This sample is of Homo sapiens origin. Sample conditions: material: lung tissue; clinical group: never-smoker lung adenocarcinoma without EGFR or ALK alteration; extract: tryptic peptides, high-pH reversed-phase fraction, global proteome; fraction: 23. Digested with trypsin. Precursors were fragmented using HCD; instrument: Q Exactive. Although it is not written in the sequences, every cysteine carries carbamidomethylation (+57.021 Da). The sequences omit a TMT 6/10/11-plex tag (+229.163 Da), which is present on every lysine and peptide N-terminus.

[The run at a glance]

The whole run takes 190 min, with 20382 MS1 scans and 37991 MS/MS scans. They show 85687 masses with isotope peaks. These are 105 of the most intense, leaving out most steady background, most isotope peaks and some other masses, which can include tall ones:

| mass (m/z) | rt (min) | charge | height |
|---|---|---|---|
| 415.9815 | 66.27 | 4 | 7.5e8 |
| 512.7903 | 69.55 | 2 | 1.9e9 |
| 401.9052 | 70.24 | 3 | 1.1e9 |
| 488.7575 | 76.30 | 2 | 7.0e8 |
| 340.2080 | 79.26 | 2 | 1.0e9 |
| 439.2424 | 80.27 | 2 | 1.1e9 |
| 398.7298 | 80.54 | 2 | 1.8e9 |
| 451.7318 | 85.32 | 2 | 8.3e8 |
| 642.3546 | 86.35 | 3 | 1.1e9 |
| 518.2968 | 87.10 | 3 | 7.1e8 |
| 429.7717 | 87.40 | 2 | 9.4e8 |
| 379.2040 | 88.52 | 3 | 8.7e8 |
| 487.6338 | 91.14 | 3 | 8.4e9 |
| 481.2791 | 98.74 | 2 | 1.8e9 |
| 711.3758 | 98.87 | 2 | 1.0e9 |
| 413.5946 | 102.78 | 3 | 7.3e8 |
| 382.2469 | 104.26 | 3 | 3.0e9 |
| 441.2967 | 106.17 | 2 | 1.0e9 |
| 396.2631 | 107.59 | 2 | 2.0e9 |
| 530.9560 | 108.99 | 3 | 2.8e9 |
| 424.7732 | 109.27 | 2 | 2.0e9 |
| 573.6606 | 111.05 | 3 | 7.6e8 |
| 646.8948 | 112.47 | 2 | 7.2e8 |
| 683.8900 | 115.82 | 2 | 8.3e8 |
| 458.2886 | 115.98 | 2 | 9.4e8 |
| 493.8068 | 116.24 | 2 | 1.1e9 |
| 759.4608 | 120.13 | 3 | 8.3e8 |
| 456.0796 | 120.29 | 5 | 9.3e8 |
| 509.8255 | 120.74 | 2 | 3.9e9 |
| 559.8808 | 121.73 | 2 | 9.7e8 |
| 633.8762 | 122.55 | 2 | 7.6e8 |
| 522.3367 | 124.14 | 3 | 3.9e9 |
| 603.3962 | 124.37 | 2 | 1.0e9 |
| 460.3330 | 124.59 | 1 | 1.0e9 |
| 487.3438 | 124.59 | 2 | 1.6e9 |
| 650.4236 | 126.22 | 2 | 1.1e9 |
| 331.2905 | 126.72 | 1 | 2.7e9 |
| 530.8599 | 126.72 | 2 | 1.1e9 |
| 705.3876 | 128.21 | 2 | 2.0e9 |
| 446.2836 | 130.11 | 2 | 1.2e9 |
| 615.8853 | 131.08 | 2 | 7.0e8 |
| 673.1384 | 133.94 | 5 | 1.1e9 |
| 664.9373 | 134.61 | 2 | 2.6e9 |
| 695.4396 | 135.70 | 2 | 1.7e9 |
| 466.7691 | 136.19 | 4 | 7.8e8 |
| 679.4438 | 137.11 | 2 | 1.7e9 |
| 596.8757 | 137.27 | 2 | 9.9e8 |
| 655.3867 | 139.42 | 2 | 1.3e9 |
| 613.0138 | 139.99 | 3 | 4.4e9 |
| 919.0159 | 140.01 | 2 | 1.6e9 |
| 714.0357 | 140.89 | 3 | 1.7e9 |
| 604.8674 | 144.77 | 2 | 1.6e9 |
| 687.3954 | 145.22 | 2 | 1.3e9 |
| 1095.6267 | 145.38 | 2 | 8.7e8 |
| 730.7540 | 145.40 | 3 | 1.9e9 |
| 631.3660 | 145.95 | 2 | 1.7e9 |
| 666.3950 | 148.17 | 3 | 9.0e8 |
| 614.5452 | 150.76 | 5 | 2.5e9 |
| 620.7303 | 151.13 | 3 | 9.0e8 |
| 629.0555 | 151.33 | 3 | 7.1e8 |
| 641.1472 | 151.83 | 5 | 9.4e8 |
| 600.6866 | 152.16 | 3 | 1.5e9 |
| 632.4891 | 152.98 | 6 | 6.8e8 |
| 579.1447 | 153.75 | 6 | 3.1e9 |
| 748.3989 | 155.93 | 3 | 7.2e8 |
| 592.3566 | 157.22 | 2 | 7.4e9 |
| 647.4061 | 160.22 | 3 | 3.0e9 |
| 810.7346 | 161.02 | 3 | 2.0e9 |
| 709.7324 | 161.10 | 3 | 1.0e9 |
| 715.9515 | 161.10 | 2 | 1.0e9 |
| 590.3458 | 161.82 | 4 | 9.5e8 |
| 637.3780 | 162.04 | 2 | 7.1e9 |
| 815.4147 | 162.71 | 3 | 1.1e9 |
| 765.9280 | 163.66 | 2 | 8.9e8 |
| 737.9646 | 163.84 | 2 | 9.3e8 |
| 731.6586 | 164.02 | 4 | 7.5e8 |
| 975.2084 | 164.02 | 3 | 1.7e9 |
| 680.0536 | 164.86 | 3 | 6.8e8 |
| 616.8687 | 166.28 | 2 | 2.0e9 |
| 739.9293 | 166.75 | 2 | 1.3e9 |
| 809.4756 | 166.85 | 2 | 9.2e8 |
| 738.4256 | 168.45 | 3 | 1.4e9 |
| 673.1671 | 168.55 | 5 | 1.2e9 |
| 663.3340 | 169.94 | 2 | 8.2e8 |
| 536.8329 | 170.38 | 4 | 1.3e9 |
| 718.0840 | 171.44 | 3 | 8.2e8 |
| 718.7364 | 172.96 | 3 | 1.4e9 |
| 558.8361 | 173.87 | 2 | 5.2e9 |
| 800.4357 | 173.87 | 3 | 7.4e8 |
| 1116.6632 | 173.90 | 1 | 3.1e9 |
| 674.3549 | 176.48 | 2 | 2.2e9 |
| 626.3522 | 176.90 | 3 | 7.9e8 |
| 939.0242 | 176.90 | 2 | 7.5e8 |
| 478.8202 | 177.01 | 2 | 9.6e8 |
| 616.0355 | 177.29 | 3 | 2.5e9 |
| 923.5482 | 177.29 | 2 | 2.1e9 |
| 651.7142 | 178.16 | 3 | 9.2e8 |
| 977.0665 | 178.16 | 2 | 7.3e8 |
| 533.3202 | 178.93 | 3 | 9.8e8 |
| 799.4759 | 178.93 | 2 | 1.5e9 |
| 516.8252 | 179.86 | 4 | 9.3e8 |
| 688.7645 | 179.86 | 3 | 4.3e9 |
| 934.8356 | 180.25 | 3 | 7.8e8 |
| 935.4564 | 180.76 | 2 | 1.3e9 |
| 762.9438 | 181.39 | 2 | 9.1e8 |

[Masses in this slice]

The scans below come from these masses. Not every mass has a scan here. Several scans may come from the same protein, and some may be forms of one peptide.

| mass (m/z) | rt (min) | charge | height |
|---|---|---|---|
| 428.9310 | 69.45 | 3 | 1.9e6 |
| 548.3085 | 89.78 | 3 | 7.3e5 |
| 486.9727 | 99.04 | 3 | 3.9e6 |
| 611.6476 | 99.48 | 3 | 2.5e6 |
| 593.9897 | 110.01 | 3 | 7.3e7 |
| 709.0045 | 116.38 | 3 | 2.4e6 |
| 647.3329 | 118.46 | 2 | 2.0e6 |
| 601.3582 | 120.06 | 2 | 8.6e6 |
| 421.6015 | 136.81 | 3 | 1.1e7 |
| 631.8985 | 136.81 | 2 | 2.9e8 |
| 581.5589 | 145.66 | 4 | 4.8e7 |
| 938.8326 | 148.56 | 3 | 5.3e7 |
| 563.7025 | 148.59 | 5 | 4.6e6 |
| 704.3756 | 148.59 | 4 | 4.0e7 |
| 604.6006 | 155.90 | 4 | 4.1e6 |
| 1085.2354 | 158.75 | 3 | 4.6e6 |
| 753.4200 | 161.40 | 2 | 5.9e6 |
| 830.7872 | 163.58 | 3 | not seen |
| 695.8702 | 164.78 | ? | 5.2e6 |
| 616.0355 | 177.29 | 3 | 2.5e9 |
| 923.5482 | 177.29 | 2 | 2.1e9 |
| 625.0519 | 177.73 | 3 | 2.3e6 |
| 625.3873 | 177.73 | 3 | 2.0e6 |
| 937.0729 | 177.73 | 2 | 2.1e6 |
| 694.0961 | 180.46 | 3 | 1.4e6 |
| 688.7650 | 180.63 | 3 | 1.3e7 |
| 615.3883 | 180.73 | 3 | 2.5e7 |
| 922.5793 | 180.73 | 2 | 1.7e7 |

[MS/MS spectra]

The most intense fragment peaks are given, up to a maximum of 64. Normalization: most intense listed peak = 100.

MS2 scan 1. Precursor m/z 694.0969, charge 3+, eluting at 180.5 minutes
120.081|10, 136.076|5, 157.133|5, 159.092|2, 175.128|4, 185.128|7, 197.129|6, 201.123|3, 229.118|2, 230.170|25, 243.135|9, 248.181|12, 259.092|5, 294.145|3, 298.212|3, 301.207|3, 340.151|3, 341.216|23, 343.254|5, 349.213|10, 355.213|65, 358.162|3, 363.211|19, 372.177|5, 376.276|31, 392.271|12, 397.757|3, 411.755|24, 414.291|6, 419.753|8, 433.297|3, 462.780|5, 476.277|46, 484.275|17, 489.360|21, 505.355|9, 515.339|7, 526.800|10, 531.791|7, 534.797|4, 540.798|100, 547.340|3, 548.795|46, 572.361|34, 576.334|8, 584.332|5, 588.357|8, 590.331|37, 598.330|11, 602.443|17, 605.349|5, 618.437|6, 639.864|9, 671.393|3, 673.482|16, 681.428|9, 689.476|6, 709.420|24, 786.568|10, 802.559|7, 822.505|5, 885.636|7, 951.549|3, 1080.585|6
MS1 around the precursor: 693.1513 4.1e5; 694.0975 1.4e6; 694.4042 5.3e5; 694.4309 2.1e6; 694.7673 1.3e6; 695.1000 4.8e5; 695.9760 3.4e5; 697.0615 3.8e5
Sequence: no reliable match

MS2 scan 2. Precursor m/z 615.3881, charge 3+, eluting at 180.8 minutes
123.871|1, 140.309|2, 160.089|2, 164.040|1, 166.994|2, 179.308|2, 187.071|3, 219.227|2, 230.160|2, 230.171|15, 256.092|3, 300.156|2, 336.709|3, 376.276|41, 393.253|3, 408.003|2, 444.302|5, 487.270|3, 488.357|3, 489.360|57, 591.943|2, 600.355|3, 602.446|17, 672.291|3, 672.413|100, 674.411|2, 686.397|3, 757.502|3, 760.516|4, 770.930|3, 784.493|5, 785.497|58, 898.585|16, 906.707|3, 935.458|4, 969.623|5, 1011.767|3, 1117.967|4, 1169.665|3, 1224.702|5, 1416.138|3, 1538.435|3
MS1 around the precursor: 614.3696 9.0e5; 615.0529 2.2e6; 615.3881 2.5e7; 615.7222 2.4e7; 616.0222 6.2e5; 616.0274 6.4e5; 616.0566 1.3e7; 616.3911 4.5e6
Sequence: TLLDILADGTILK
Assignment confidence: 99%
Runners-up: none found
Explained peaks: int(AD) at 187.071, cleaved tag at 230.171, int(LAD) at 300.156, y1 at 376.276, b2 at 444.302, y2 at 489.360, y3 at 602.446, b4 at 672.413, a5 at 757.502, y5 at 760.516, b5 at 785.497, b6 at 898.585, b7 at 969.623, b10-H2O at 1224.702

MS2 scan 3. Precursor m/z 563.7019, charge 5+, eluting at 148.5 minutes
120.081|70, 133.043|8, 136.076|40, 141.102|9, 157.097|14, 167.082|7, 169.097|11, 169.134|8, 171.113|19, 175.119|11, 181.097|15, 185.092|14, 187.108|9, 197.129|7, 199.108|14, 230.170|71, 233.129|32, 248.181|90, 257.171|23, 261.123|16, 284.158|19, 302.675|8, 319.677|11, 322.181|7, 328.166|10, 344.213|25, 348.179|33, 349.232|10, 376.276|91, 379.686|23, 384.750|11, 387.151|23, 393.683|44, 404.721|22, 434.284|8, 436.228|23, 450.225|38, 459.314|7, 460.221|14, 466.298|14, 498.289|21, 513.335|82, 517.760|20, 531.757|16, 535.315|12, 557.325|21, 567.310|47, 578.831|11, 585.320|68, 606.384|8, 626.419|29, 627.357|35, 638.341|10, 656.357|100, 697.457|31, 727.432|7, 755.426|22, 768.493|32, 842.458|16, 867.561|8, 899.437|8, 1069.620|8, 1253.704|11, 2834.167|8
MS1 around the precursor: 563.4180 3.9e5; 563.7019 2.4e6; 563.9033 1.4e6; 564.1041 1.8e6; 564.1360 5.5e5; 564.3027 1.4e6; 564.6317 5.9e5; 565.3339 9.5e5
Sequence: GGPGSAVSPYPTFNPSSDVAALHK
Assignment confidence: 99%
Runners-up: none found
Explained peaks: Imm-F at 120.081, Imm-Y at 136.076, int(SP-CO) at 157.097, int(SP-H2O) at 167.082, int(VS-H2O) at 169.097, int(AV) at 171.113, int(PT-H2O) at 181.097, int(SP) at 185.092, int(VS) at 187.108, int(PT) at 199.108, cleaved tag at 230.170, int(PY-CO) at 233.129, y2(2+) at 257.171, int(PY) at 261.123, int(VSP) at 284.158, b2 at 344.213, y4(2+) at 349.232, y1 at 376.276, y5(2+) at 384.750, int(PSSD) at 387.151, y6(2+) at 434.284, int(PTFN) at 460.221, b4 at 498.289, y2 at 513.335, y8(2+) at 535.315, a5 at 557.325, b5-H2O at 567.310, y9(2+) at 578.831, b5 at 585.320, y3 at 626.419, y10(2+) at 627.357, b6-H2O at 638.341, b6 at 656.357, y4 at 697.457, a7 at 727.432, b7 at 755.426, y5 at 768.493, b8 at 842.458, y6 at 867.561, y8 at 1069.620, y10 at 1253.704

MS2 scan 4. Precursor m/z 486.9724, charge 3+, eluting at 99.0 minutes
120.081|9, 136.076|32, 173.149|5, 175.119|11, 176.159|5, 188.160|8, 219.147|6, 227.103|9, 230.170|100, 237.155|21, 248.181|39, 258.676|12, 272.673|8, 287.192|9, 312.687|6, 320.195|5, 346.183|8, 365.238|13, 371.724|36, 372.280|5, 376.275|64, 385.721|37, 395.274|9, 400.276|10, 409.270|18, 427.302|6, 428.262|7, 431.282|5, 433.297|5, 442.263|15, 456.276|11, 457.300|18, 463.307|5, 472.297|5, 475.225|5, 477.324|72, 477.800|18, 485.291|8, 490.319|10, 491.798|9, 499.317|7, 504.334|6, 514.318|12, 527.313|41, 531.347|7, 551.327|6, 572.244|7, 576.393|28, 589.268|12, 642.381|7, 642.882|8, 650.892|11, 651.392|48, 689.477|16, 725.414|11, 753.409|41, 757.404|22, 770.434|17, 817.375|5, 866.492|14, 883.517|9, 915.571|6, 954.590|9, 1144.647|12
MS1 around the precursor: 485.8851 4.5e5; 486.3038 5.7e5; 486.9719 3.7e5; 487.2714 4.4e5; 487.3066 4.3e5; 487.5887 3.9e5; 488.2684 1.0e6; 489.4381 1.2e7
Sequence: SRAPELVTK
Assignment confidence: 99%
Runners-up: none found
Explained peaks: int(PE) at 227.103, cleaved tag at 230.170, b2(2+) at 237.155, b3(2+) at 272.673, b4-NH3(2+) at 312.687, y1 at 376.275, b5(2+) at 385.721, b6(2+) at 442.263, b2-NH3 at 456.276, y2 at 477.324, y7-NH3(2+) at 485.291, b7(2+) at 491.798, b3-NH3 at 527.313, y3 at 576.393, y4 at 689.477, b5-NH3 at 753.409, b5 at 770.434, b6-NH3 at 866.492, b6 at 883.517, y6 at 915.571

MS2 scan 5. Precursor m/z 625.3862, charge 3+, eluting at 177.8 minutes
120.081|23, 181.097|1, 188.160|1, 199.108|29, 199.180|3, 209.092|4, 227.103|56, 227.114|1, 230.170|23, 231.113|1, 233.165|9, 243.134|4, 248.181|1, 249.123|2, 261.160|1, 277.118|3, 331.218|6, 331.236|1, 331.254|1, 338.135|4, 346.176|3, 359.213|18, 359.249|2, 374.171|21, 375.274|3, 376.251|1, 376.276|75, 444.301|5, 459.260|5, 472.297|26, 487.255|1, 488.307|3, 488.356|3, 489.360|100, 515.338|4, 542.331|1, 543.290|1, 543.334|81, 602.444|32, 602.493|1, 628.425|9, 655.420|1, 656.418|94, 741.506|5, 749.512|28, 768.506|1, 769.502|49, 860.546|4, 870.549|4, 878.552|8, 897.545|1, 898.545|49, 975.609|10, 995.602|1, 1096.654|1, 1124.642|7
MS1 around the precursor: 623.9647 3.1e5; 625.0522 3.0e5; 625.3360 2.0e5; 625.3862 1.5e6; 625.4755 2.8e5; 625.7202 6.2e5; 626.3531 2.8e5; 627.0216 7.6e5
Sequence: ELALLEPEFILK selected as M+1
Assignment confidence: 99%
Runners-up: none found
Explained peaks: Imm-F at 120.081, int(EP-CO) at 199.108, int(EP-H2O) at 209.092, int(EP) at 227.103, cleaved tag at 230.170, int(FI-CO) at 233.165, int(LE) at 243.134, int(EF-CO) at 249.123, int(FI) at 261.160, int(EF) at 277.118, a1 at 331.218, b1 at 359.213, y1-NH3 at 359.249, int(PEF) at 374.171, y1 at 376.276, a2 at 444.301, b2 at 472.297, int(PEFI) at 487.255, y6(2+) at 488.307, y2 at 489.360, a3 at 515.338, b3 at 543.334, y3 at 602.444, a4 at 628.425, b4 at 656.418, a5 at 741.506, y4 at 749.512, b5 at 769.502, y5-H2O at 860.546, a6 at 870.549, y5 at 878.552, b6 at 898.545, y6 at 975.609, b7 at 995.602, b8 at 1124.642

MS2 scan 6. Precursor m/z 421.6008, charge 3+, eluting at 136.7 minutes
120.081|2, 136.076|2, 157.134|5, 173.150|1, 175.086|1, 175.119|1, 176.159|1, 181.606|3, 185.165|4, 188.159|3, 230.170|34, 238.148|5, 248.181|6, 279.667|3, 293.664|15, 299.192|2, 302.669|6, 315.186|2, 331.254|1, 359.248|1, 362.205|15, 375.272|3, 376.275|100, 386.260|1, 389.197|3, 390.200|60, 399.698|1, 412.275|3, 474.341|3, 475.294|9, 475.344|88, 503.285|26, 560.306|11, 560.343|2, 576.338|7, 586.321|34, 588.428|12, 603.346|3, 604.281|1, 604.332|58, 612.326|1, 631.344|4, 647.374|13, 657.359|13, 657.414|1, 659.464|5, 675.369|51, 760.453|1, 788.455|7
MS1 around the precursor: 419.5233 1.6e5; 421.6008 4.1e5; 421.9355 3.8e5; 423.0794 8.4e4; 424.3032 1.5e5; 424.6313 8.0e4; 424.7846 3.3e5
Sequence: CLTAIVK
Assignment confidence: 99%
Runners-up: none found
Explained peaks: cleaved tag at 230.170, y1-NH3 at 359.248, a1 at 362.205, y1 at 376.275, b1 at 390.200, a2 at 475.294, y2 at 475.344, b2 at 503.285, a3 at 576.338, b3-H2O at 586.321, y3 at 588.428, b3 at 604.332, a4 at 647.374, b4-H2O at 657.359, y4 at 659.464, b4 at 675.369, a5 at 760.453, b5 at 788.455

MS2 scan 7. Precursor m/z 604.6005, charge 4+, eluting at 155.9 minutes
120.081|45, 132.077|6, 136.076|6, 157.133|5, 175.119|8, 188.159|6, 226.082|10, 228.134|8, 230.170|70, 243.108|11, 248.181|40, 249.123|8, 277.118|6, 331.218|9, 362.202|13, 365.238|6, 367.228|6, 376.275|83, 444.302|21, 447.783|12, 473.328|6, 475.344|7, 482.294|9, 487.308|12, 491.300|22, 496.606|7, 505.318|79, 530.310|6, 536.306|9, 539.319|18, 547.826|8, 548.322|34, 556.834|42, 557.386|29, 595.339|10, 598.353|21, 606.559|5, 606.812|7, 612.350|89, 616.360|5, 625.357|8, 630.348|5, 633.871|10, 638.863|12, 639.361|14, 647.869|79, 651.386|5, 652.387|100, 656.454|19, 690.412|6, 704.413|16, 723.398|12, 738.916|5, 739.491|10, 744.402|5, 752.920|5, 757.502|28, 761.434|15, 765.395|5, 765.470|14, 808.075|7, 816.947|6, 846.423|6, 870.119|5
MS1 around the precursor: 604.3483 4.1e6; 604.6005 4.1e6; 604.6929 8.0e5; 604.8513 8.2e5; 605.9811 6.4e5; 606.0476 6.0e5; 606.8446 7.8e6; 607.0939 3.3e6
Sequence: TLIVTHSNQALNQLFEK selected as M+1
Assignment confidence: 99%
Runners-up: none found
Explained peaks: Imm-F at 120.081, int(LN) at 228.134, cleaved tag at 230.170, int(NQ) at 243.108, int(FE-CO) at 249.123, int(FE) at 277.118, b1 at 331.218, y1 at 376.275, b2 at 444.302, b6(2+) at 447.783, b7-H2O(2+) at 482.294, y2-H2O at 487.308, b7(2+) at 491.300, y2 at 505.318, b8-H2O(2+) at 539.319, b8(2+) at 548.322, b3 at 557.386, b9(2+) at 612.350, b10-H2O(2+) at 638.863, b10-NH3(2+) at 639.361, b10(2+) at 647.869, y3 at 652.387, b4 at 656.454, b11(2+) at 704.413, b5-H2O at 739.491, b12-NH3(2+) at 752.920, b5 at 757.502, b12(2+) at 761.434, y4 at 765.470, b13-NH3(2+) at 816.947

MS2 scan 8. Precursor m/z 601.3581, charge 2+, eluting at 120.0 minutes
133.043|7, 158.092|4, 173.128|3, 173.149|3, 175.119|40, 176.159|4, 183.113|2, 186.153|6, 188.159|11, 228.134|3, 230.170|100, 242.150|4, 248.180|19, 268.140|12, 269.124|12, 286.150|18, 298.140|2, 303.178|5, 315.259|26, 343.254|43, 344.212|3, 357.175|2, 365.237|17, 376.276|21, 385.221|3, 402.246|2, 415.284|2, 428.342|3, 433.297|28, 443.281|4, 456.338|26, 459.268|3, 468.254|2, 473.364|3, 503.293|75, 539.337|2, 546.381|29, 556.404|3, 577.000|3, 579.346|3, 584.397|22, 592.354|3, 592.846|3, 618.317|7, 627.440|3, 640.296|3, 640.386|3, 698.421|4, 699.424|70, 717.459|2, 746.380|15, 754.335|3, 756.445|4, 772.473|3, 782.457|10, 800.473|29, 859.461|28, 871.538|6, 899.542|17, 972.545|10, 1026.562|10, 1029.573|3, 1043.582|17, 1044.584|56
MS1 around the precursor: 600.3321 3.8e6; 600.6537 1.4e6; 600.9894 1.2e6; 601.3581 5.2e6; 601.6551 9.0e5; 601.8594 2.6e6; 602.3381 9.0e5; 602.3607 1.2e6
Sequence: LLQDTVQR
Assignment confidence: 99%
Runners-up: none found
Explained peaks: y1-NH3 at 158.092, y1 at 175.119, int(VQ) at 228.134, cleaved tag at 230.170, int(LQ) at 242.150, y2-NH3 at 286.150, y2 at 303.178, a1 at 315.259, b1 at 343.254, int(LQD) at 357.175, y3-NH3 at 385.221, y3 at 402.246, a2 at 428.342, b2 at 456.338, y4 at 503.293, a3 at 556.404, b3 at 584.397, prec-H2O(2+) at 592.354, prec-NH3(2+) at 592.846, y5 at 618.317, b4 at 699.424, y6 at 746.380, a5 at 772.473, b5-H2O at 782.457, b5 at 800.473, y7 at 859.461, b6 at 899.542

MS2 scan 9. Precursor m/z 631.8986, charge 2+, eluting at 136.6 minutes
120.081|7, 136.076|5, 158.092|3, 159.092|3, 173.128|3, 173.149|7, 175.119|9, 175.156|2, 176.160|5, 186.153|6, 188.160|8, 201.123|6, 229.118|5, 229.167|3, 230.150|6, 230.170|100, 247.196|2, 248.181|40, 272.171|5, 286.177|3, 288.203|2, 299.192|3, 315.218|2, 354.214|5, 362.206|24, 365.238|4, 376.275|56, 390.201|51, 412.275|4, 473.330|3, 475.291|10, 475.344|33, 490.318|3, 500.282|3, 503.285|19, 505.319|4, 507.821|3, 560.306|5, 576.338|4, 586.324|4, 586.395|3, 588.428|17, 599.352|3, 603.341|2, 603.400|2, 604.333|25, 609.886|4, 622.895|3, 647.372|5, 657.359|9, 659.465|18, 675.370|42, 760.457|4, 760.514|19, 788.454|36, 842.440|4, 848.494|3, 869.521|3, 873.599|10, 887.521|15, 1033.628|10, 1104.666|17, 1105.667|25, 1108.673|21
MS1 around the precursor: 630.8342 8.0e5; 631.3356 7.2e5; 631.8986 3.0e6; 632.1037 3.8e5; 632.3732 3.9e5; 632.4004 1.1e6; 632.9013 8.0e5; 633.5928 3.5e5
Same neutral mass as scan 6, at another charge and at about the same time. The peaks in common include that scan's b2, b3, b4, b5, y1, y2, y3 and y4.
Sequence: CLTAIVK
Assignment confidence: 99%
Runners-up: none found
Explained peaks: cleaved tag at 230.170, int(LTA) at 286.177, a1 at 362.206, y1 at 376.275, b1 at 390.201, a2 at 475.291, y2 at 475.344, b2 at 503.285, a3 at 576.338, b3-H2O at 586.324, y3 at 588.428, b3 at 604.333, prec-H2O(2+) at 622.895, a4 at 647.372, b4-H2O at 657.359, y4 at 659.465, b4 at 675.370, a5 at 760.457, y5 at 760.514, b5 at 788.454, y6 at 873.599, b6 at 887.521

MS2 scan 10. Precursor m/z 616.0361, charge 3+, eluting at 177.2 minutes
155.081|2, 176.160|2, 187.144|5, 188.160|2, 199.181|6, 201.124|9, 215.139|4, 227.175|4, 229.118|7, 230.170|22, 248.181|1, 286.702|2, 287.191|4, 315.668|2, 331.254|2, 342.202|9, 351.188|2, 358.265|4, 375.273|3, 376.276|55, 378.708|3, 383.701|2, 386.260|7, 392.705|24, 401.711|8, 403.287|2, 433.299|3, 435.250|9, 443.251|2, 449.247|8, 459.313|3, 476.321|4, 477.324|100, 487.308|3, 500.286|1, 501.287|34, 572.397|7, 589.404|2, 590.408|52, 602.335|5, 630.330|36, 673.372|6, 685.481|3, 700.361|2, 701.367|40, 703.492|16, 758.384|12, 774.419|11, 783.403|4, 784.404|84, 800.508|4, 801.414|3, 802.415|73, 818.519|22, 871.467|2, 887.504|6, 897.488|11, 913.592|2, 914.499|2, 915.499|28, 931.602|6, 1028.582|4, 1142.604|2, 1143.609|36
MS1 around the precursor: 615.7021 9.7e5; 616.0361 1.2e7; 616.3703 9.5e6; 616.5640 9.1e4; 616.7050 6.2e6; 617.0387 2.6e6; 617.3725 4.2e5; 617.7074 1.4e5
Sequence: GVDEATIIDILTK
Assignment confidence: 99%
Runners-up: none found
Explained peaks: int(TI-CO) at 187.144, int(II-CO) at 199.181, int(ID-CO) at 201.124, int(TI) at 215.139, int(II) at 227.175, int(ID) at 229.118, cleaved tag at 230.170, y3-H2O(2+) at 286.702, b1 at 287.191, int(IID) at 342.202, a2 at 358.265, y1 at 376.276, b2 at 386.260, int(TIID) at 443.251, y2-H2O at 459.313, y2 at 477.324, b3 at 501.287, y3-H2O at 572.397, y3 at 590.408, a4 at 602.335, b4 at 630.330, a5 at 673.372, y4-H2O at 685.481, b5 at 701.367, y4 at 703.492, a6 at 774.419, b6-H2O at 784.404, y5-H2O at 800.508, b6 at 802.415, y5 at 818.519, a7 at 887.504, b7-H2O at 897.488, y6-H2O at 913.592, b7 at 915.499, y6 at 931.602, b8 at 1028.582, b9 at 1143.609

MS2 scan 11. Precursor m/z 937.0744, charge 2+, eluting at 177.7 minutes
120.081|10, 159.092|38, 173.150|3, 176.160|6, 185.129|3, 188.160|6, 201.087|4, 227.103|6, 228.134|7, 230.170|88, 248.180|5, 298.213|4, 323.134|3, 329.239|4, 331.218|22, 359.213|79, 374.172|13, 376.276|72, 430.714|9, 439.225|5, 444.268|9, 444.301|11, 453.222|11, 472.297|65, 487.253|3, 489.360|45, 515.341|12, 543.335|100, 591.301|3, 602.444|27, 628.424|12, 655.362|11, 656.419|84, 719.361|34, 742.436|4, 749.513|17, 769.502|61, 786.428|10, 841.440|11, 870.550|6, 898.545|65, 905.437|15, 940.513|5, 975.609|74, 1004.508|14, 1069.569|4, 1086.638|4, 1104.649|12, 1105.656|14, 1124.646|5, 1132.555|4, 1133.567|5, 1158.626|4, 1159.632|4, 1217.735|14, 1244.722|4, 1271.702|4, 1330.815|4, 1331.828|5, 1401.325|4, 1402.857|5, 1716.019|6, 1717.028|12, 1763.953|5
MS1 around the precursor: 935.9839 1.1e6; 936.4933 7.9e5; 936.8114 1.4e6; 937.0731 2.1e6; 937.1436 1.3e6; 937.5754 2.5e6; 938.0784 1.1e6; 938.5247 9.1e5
Sequence: ELALLEPEFILK
Assignment confidence: 99%
Runners-up: none found
Explained peaks: Imm-F at 120.081, int(LA) at 185.129, int(EP) at 227.103, cleaved tag at 230.170, int(LAL) at 298.213, a1 at 331.218, b1 at 359.213, int(PEF) at 374.172, y1 at 376.276, a2 at 444.301, b2 at 472.297, int(PEFI) at 487.253, y2 at 489.360, a3 at 515.341, b3 at 543.335, y3 at 602.444, a4 at 628.424, b4 at 656.419, y4 at 749.513, b5 at 769.502, a6 at 870.550, b6 at 898.545, y6 at 975.609, y7-H2O at 1086.638, y7 at 1104.649, y7 iso1 at 1105.656, b8 at 1124.646, y8 at 1217.735, b9 at 1271.702, y9 at 1330.815, y9 iso1 at 1331.828

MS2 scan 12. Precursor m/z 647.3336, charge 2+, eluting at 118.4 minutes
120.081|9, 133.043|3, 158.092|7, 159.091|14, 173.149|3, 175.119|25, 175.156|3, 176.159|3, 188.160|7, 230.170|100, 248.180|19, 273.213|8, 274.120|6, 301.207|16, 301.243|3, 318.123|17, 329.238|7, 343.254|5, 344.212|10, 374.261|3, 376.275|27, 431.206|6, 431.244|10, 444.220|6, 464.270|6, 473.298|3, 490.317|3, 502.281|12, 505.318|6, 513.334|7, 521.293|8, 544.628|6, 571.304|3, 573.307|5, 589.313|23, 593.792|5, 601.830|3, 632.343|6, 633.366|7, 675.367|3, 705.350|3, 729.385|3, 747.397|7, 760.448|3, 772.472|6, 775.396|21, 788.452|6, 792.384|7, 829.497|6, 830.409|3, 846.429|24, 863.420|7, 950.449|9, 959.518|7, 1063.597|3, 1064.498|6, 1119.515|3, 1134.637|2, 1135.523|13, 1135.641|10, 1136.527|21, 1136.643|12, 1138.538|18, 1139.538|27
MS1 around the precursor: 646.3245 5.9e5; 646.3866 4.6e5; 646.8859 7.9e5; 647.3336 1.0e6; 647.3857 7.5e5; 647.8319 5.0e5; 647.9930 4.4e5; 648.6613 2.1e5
Sequence: NSASWALCR
Assignment confidence: 99%
Runners-up: none found
Explained peaks: Imm-C(cam) at 133.043, y1-NH3 at 158.092, Imm-W at 159.091, y1 at 175.119, cleaved tag at 230.170, y2-NH3 at 318.123, b1 at 344.212, y3-NH3 at 431.206, b2 at 431.244, b3 at 502.281, b4-H2O at 571.304, b4 at 589.313, y5 at 705.350, a5 at 747.397, b5 at 775.396, y6 at 792.384, b6 at 846.429, y7 at 863.420, y8 at 950.449, b7 at 959.518

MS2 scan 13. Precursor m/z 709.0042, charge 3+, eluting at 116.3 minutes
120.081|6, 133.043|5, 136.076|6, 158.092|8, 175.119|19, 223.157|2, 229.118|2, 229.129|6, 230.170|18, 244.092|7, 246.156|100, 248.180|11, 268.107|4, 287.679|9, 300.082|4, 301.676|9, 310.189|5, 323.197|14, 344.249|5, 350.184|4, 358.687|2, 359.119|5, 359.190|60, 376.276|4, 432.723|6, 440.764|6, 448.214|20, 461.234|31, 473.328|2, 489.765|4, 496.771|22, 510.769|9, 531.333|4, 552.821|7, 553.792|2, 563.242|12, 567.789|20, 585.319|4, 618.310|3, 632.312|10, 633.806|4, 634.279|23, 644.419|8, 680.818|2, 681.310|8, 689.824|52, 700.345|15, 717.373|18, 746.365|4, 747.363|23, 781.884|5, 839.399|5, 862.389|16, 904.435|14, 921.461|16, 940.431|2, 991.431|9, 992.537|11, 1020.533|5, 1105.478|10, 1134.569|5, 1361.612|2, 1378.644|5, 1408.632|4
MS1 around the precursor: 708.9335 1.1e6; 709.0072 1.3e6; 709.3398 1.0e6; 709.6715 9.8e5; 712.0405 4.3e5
Sequence: RSEDFGVNEDLADSDAR
Assignment confidence: 99%
Runners-up: none found
Explained peaks: Imm-F at 120.081, y1-NH3 at 158.092, y1 at 175.119, int(DL) at 229.118, y2-NH3 at 229.129, cleaved tag at 230.170, int(NE) at 244.092, y2 at 246.156, b3(2+) at 301.676, b4-H2O(2+) at 350.184, int(NED) at 359.119, b4(2+) at 359.190, b5(2+) at 432.723, y4 at 448.214, b6(2+) at 461.234, b7(2+) at 510.769, y5 at 563.242, b8(2+) at 567.789, b3-NH3 at 585.319, b9(2+) at 632.312, y6 at 634.279, b10-H2O(2+) at 680.818, b10-NH3(2+) at 681.310, b10(2+) at 689.824, b4-NH3 at 700.345, b4 at 717.373, b11(2+) at 746.365, y7 at 747.363, b12(2+) at 781.884, b13(2+) at 839.399, y8 at 862.389, b6-NH3 at 904.435, b6 at 921.461, b15(2+) at 940.431, y9 at 991.431, a7 at 992.537, b7 at 1020.533, y10 at 1105.478, b8 at 1134.569, b10-NH3 at 1361.612, b10 at 1378.644, y13 at 1408.632

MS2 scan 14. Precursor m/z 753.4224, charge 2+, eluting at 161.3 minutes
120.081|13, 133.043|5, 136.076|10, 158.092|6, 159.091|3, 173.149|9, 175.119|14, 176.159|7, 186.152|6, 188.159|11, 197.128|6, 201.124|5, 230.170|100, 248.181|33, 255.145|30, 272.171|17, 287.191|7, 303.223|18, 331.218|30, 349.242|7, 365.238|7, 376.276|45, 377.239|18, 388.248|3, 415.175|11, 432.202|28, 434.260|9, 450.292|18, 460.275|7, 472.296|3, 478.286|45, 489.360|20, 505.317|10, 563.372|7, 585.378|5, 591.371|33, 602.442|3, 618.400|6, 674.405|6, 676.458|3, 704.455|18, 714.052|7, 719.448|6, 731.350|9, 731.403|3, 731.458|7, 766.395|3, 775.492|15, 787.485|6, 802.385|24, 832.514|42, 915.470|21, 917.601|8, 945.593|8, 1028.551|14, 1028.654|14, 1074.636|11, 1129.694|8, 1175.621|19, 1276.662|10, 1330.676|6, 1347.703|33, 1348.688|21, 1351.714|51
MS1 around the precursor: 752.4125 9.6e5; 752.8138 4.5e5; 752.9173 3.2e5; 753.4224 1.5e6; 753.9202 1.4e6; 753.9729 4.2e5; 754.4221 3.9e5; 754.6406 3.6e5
Sequence: TFLLAGIECPR
Assignment confidence: 99%
Runners-up: none found
Explained peaks: Imm-F at 120.081, Imm-C(cam) at 133.043, y1-NH3 at 158.092, y1 at 175.119, cleaved tag at 230.170, y2-NH3 at 255.145, y2 at 272.171, a1 at 303.223, b1 at 331.218, y3-NH3 at 415.175, y3 at 432.202, a2 at 450.292, b2-H2O at 460.275, b2 at 478.286, a3 at 563.372, b3 at 591.371, a4 at 676.458, b4 at 704.455, y6 at 731.350, b5 at 775.492, y7 at 802.385, b6 at 832.514, y8 at 915.470, a7 at 917.601, b7 at 945.593, y9 at 1028.551, b8 at 1074.636, y10 at 1175.621

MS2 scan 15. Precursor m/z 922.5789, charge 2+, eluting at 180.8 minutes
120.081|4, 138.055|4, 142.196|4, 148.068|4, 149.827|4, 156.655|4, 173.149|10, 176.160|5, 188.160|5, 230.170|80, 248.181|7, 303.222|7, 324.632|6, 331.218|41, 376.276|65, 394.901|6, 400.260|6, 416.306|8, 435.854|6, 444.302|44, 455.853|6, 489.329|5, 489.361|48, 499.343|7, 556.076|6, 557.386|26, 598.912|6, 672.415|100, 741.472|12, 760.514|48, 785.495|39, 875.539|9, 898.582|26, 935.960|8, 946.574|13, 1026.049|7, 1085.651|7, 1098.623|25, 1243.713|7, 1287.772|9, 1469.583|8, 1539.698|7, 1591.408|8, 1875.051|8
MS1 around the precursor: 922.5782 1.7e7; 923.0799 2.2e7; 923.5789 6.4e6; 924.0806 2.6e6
The same neutral mass as scan 2, in a different charge state and at about the same time. The peaks in common include that scan's b2, b4, b5, b6, y1, y2 and y5.
Sequence: TLLDILADGTILK
Assignment confidence: 99%
Runners-up: none found
Explained peaks: cleaved tag at 230.170, a1 at 303.222, b1 at 331.218, y1 at 376.276, a2 at 416.306, b2 at 444.302, y2 at 489.361, b3 at 557.386, b4 at 672.415, y5 at 760.514, b5 at 785.495, y6 at 875.539, b6 at 898.582, y7 at 946.574, y10 at 1287.772

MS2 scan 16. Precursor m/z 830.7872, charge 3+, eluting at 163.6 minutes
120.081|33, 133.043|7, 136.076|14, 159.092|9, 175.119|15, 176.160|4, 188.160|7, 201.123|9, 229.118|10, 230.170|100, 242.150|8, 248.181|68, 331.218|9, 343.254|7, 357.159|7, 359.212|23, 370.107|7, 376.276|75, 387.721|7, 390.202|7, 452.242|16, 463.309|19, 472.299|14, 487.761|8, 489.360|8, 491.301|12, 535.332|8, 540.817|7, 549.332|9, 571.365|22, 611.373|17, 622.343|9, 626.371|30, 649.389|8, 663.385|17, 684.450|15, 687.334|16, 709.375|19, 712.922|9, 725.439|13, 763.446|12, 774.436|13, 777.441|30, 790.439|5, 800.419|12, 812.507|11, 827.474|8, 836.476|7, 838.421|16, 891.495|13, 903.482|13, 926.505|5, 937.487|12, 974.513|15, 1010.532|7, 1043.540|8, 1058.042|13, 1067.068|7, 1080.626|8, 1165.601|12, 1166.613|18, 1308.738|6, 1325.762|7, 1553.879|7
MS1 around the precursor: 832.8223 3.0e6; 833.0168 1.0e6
Sequence: ELVLQREVEVEVESMDK
Assignment confidence: 99%
Runners-up: none found
Explained peaks: cleaved tag at 230.170, a1 at 331.218, b1 at 359.212, y1 at 376.276, b2 at 472.299, y2 at 491.301, b7-NH3(2+) at 540.817, b7(2+) at 549.332, b3 at 571.365, y3 at 622.343, b9(2+) at 663.385, b4 at 684.450, y4 at 709.375, b10(2+) at 712.922, b11(2+) at 777.441, b5 at 812.507, y5 at 838.421, b13(2+) at 891.495, b14-NH3(2+) at 926.505, y6 at 937.487, b16(2+) at 1058.042, b7-NH3 at 1080.626, y8 at 1165.601, y8 iso1 at 1166.613, b9-NH3 at 1308.738, b9 at 1325.762, b11 at 1553.879

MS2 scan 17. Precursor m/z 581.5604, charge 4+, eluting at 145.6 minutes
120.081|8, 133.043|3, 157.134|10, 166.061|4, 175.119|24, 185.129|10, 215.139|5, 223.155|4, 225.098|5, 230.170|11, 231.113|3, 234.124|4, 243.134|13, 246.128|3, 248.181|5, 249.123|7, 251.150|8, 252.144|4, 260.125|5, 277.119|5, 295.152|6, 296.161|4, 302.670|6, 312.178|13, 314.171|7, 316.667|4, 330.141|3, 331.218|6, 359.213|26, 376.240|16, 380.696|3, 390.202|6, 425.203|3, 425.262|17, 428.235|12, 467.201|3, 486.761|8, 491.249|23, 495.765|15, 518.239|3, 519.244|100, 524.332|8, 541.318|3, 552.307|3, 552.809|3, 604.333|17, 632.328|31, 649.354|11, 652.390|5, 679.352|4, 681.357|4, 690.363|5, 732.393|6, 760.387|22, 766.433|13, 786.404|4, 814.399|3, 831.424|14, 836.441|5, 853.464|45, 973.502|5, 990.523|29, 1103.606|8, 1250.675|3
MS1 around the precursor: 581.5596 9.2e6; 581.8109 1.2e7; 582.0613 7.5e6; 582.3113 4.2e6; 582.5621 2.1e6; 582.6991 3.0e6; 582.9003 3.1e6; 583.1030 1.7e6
Sequence: ECLQALEFLHSNQVIHR
Assignment confidence: 99%
Runners-up: none found
Explained peaks: Imm-F at 120.081, Imm-C(cam) at 133.043, int(AL-CO) at 157.134, y1 at 175.119, int(AL) at 185.129, int(LE-CO) at 215.139, int(LH-CO) at 223.155, int(HS) at 225.098, cleaved tag at 230.170, int(LE) at 243.134, int(EF-CO) at 249.123, int(LH) at 251.150, int(EF) at 277.119, y2-NH3 at 295.152, int(ALE-H2O) at 296.161, y2 at 312.178, int(ALE) at 314.171, int(SNQ) at 330.141, a1 at 331.218, b1 at 359.213, int(LEF) at 390.202, y3 at 425.262, int(HSNQ) at 467.201, y8-H2O(2+) at 486.761, a2 at 491.249, y8(2+) at 495.765, b2 at 519.244, y4 at 524.332, y9(2+) at 552.307, y9(2+) iso1 at 552.809, a3 at 604.333, b3 at 632.328, y5 at 652.390, y11-H2O(2+) at 681.357, y11(2+) at 690.363, a4 at 732.393, b4 at 760.387, y6 at 766.433, b5-NH3 at 814.399, b5 at 831.424, y7-NH3 at 836.441, y7 at 853.464, y8-NH3 at 973.502, y8 at 990.523, y9 at 1103.606, y10 at 1250.675

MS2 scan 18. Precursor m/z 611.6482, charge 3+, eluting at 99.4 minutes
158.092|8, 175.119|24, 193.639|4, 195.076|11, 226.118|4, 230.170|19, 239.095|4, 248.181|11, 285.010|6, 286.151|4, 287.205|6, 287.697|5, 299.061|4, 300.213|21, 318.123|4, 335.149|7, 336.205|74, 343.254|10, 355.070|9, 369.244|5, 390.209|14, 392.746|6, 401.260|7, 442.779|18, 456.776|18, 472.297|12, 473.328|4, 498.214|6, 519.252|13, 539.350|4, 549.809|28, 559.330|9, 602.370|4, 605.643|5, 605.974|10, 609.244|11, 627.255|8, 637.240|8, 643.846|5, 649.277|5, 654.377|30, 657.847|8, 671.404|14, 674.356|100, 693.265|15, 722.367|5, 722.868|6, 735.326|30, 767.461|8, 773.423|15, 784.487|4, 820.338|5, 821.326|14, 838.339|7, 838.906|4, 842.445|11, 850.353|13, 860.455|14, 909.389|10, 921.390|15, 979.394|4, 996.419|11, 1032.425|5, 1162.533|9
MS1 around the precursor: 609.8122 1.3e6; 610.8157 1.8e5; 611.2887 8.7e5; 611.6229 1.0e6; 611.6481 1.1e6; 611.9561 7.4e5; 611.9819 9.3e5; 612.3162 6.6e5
Sequence: RLGDLQADSEESQR
Assignment confidence: 99%
Runners-up: none found
Explained peaks: y1-NH3 at 158.092, y1 at 175.119, b1(2+) at 193.639, cleaved tag at 230.170, y2-NH3 at 286.151, b4(2+) at 336.205, y3 at 390.209, b5(2+) at 392.746, b6(2+) at 456.776, y4 at 519.252, b3-NH3 at 539.350, b8(2+) at 549.809, prec-H2O(3+) at 605.643, prec-NH3(3+) at 605.974, b4-NH3 at 654.377, b10(2+) at 657.847, b4 at 671.404, b11(2+) at 722.367, b11(2+) iso1 at 722.868, y6 at 735.326, b5-NH3 at 767.461, b5 at 784.487, y7 at 850.353, y8 at 921.390, y9-NH3 at 1032.425, y10 at 1162.533

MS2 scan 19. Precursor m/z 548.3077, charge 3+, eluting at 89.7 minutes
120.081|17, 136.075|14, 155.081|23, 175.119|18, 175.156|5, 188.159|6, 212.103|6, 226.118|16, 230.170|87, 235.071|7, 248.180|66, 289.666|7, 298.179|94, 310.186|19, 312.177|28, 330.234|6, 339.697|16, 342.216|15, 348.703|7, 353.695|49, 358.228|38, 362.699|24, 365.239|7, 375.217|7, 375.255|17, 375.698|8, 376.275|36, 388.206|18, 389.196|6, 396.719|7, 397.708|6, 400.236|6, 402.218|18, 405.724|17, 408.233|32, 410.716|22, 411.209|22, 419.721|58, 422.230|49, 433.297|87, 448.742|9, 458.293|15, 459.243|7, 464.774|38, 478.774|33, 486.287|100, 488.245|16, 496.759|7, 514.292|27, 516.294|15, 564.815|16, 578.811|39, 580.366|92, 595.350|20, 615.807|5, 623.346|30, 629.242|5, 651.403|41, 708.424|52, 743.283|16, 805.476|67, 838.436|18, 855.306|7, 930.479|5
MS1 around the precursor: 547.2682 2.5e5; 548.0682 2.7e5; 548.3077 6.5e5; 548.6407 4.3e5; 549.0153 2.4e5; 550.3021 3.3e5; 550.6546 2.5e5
Sequence: QQHTNPGAFGK
Assignment confidence: 99%
Runners-up: none found
Explained peaks: Imm-F at 120.081, int(PG) at 155.081, int(NP) at 212.103, int(PGA) at 226.118, cleaved tag at 230.170, b3(2+) at 312.177, a1 at 330.234, b4-H2O(2+) at 353.695, b1 at 358.228, b4(2+) at 362.699, y1 at 376.275, b5-H2O(2+) at 410.716, b5-NH3(2+) at 411.209, b5(2+) at 419.721, y2 at 433.297, a2 at 458.293, b6-H2O(2+) at 459.243, b2 at 486.287, b7-NH3(2+) at 488.245, b7(2+) at 496.759, y3 at 580.366, a3 at 595.350, b3 at 623.346, y4 at 651.403, y5 at 708.424, y6 at 805.476, b5 at 838.436

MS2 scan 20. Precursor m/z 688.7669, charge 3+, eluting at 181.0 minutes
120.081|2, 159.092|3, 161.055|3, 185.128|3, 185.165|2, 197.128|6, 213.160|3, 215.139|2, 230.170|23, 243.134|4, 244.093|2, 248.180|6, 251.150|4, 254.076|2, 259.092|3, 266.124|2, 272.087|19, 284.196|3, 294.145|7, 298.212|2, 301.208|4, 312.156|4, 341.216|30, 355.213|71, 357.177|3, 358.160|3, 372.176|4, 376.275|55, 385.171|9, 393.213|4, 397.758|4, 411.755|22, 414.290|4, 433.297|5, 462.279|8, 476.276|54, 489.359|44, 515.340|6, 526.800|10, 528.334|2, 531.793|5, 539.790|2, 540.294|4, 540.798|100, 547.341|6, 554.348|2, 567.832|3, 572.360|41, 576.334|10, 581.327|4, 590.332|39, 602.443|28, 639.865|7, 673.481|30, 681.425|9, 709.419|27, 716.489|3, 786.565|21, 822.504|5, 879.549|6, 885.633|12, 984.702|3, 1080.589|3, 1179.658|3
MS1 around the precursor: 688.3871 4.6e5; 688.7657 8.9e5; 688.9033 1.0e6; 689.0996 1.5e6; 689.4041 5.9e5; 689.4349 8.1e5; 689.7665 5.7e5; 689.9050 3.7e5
Sequence: ALTGHLEEVVLALLK
Assignment confidence: 99%
Runners-up: none found
Explained peaks: int(LA) at 185.128, int(VL-CO) at 185.165, int(LT-H2O) at 197.128, int(VL) at 213.160, int(LT) at 215.139, cleaved tag at 230.170, int(LE) at 243.134, int(HL) at 251.150, int(EE) at 259.092, int(VLA) at 284.196, int(LAL) at 298.212, b1 at 301.208, b5(2+) at 355.213, int(EEV) at 358.160, int(LEE) at 372.176, y1 at 376.275, b6(2+) at 411.755, b2 at 414.290, b7(2+) at 476.276, y2 at 489.359, b3 at 515.340, b8-H2O(2+) at 531.793, b8(2+) at 540.798, b4-H2O at 554.348, b4 at 572.360, b9-H2O(2+) at 581.327, b9(2+) at 590.332, y3 at 602.443, b10(2+) at 639.865, y4 at 673.481, a5 at 681.425, b5 at 709.419, y5 at 786.565, b6 at 822.504, y6 at 885.633, y7 at 984.702, b8 at 1080.589, b9 at 1179.658

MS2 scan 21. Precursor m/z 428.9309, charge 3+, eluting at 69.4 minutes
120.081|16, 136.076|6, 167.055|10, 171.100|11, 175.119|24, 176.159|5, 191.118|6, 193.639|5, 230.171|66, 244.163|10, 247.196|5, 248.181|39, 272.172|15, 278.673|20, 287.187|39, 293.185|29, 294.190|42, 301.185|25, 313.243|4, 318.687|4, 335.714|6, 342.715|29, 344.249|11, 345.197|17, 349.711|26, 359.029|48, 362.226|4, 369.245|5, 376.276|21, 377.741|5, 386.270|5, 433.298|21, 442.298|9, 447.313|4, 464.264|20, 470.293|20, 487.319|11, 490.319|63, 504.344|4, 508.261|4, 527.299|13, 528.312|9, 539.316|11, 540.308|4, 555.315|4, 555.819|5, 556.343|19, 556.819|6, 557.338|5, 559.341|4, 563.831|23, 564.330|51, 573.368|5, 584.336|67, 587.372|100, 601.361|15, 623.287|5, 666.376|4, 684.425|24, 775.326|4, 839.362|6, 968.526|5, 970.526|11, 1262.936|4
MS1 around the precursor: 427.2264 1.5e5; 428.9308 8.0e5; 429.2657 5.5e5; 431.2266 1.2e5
Sequence: RTNPPGGK
Assignment confidence: 99%
Runners-up: none found
Explained peaks: b1(2+) at 193.639, cleaved tag at 230.171, b2(2+) at 244.163, y4(2+) at 294.190, b3(2+) at 301.185, y5(2+) at 342.715, b4(2+) at 349.711, y1 at 376.276, b1 at 386.270, y2 at 433.298, b2-NH3 at 470.293, b2 at 487.319, y3 at 490.319, a3 at 573.368, b3-NH3 at 584.336, y4 at 587.372, b3 at 601.361, y5 at 684.425

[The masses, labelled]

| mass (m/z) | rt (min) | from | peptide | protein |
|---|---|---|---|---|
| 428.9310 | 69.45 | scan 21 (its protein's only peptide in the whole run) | RTNPPGGK | JPT2 (rests on one peptide) |
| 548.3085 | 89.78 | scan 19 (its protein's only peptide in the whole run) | QQHTNPGAFGK | NUDT6 (rests on one peptide) |
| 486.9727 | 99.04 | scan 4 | SRAPELVTK | MYO18A |
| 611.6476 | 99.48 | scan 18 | RLGDLQADSEESQR | MYO18A |
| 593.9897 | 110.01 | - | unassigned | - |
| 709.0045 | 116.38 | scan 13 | RSEDFGVNEDLADSDAR | ANXA1 |
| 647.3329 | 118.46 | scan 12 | NSASWALCR | MID1 |
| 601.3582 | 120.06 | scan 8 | LLQDTVQR | TEP1 |
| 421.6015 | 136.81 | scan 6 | CLTAIVK | ANXA1 |
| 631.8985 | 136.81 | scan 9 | CLTAIVK | ANXA1 |
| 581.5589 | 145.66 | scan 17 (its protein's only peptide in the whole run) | ECLQALEFLHSNQVIHR | PAK1 (rests on one peptide) |
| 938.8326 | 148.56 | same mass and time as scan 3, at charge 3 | GGPGSAVSPYPTFNPSSDVAALHK | ANXA1 |
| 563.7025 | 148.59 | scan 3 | GGPGSAVSPYPTFNPSSDVAALHK | ANXA1 |
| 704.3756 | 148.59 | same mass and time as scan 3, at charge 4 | GGPGSAVSPYPTFNPSSDVAALHK | ANXA1 |
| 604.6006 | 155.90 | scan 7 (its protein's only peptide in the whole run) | TLIVTHSNQALNQLFEK selected as M+1 | AQR (rests on one peptide) |
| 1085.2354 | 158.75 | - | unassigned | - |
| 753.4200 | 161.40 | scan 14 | TFLLAGIECPR | SND1 |
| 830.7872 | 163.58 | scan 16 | ELVLQREVEVEVESMDK | SND1 |
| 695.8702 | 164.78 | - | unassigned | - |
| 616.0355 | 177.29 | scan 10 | GVDEATIIDILTK | ANXA1 |
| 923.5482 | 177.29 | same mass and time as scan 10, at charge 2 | GVDEATIIDILTK | ANXA1 |
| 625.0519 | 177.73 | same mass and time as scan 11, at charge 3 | ELALLEPEFILK | TEP1 |
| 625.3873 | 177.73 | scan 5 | ELALLEPEFILK selected as M+1 | TEP1 |
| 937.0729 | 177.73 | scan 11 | ELALLEPEFILK | TEP1 |
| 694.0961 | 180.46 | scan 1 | unassigned | - |
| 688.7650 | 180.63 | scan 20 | ALTGHLEEVVLALLK | ANXA1 |
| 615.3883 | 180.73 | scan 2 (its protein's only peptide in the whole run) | TLLDILADGTILK | EXD2 (rests on one peptide) |
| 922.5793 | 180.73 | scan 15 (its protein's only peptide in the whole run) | TLLDILADGTILK | EXD2 (rests on one peptide) |

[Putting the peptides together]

- Scans 3, 6, 9, 10, 13 and 20: 5 peptides of Annexin A1 (ANXA1, P04083). These scans cover residues 30-53, 59-71, 99-113, 188-204 and 263-269 of its 346 residues.
- Scans 4 and 18: 2 peptides of Unconventional myosin-XVIIIa (MYO18A, Q92614). These scans cover residues 191-199 and 1410-1423 of its 2054 residues.
- Scans 5, 8 and 11: 2 peptides of Telomerase protein component 1 (TEP1, Q99973). These scans cover residues 279-290 and 1148-1155 of its 2627 residues.
- Scans 14 and 16: 2 peptides of Staphylococcal nuclease domain-containing protein 1 (SND1, Q7KZF4). These scans cover residues 552-562 and 587-603 of its 910 residues.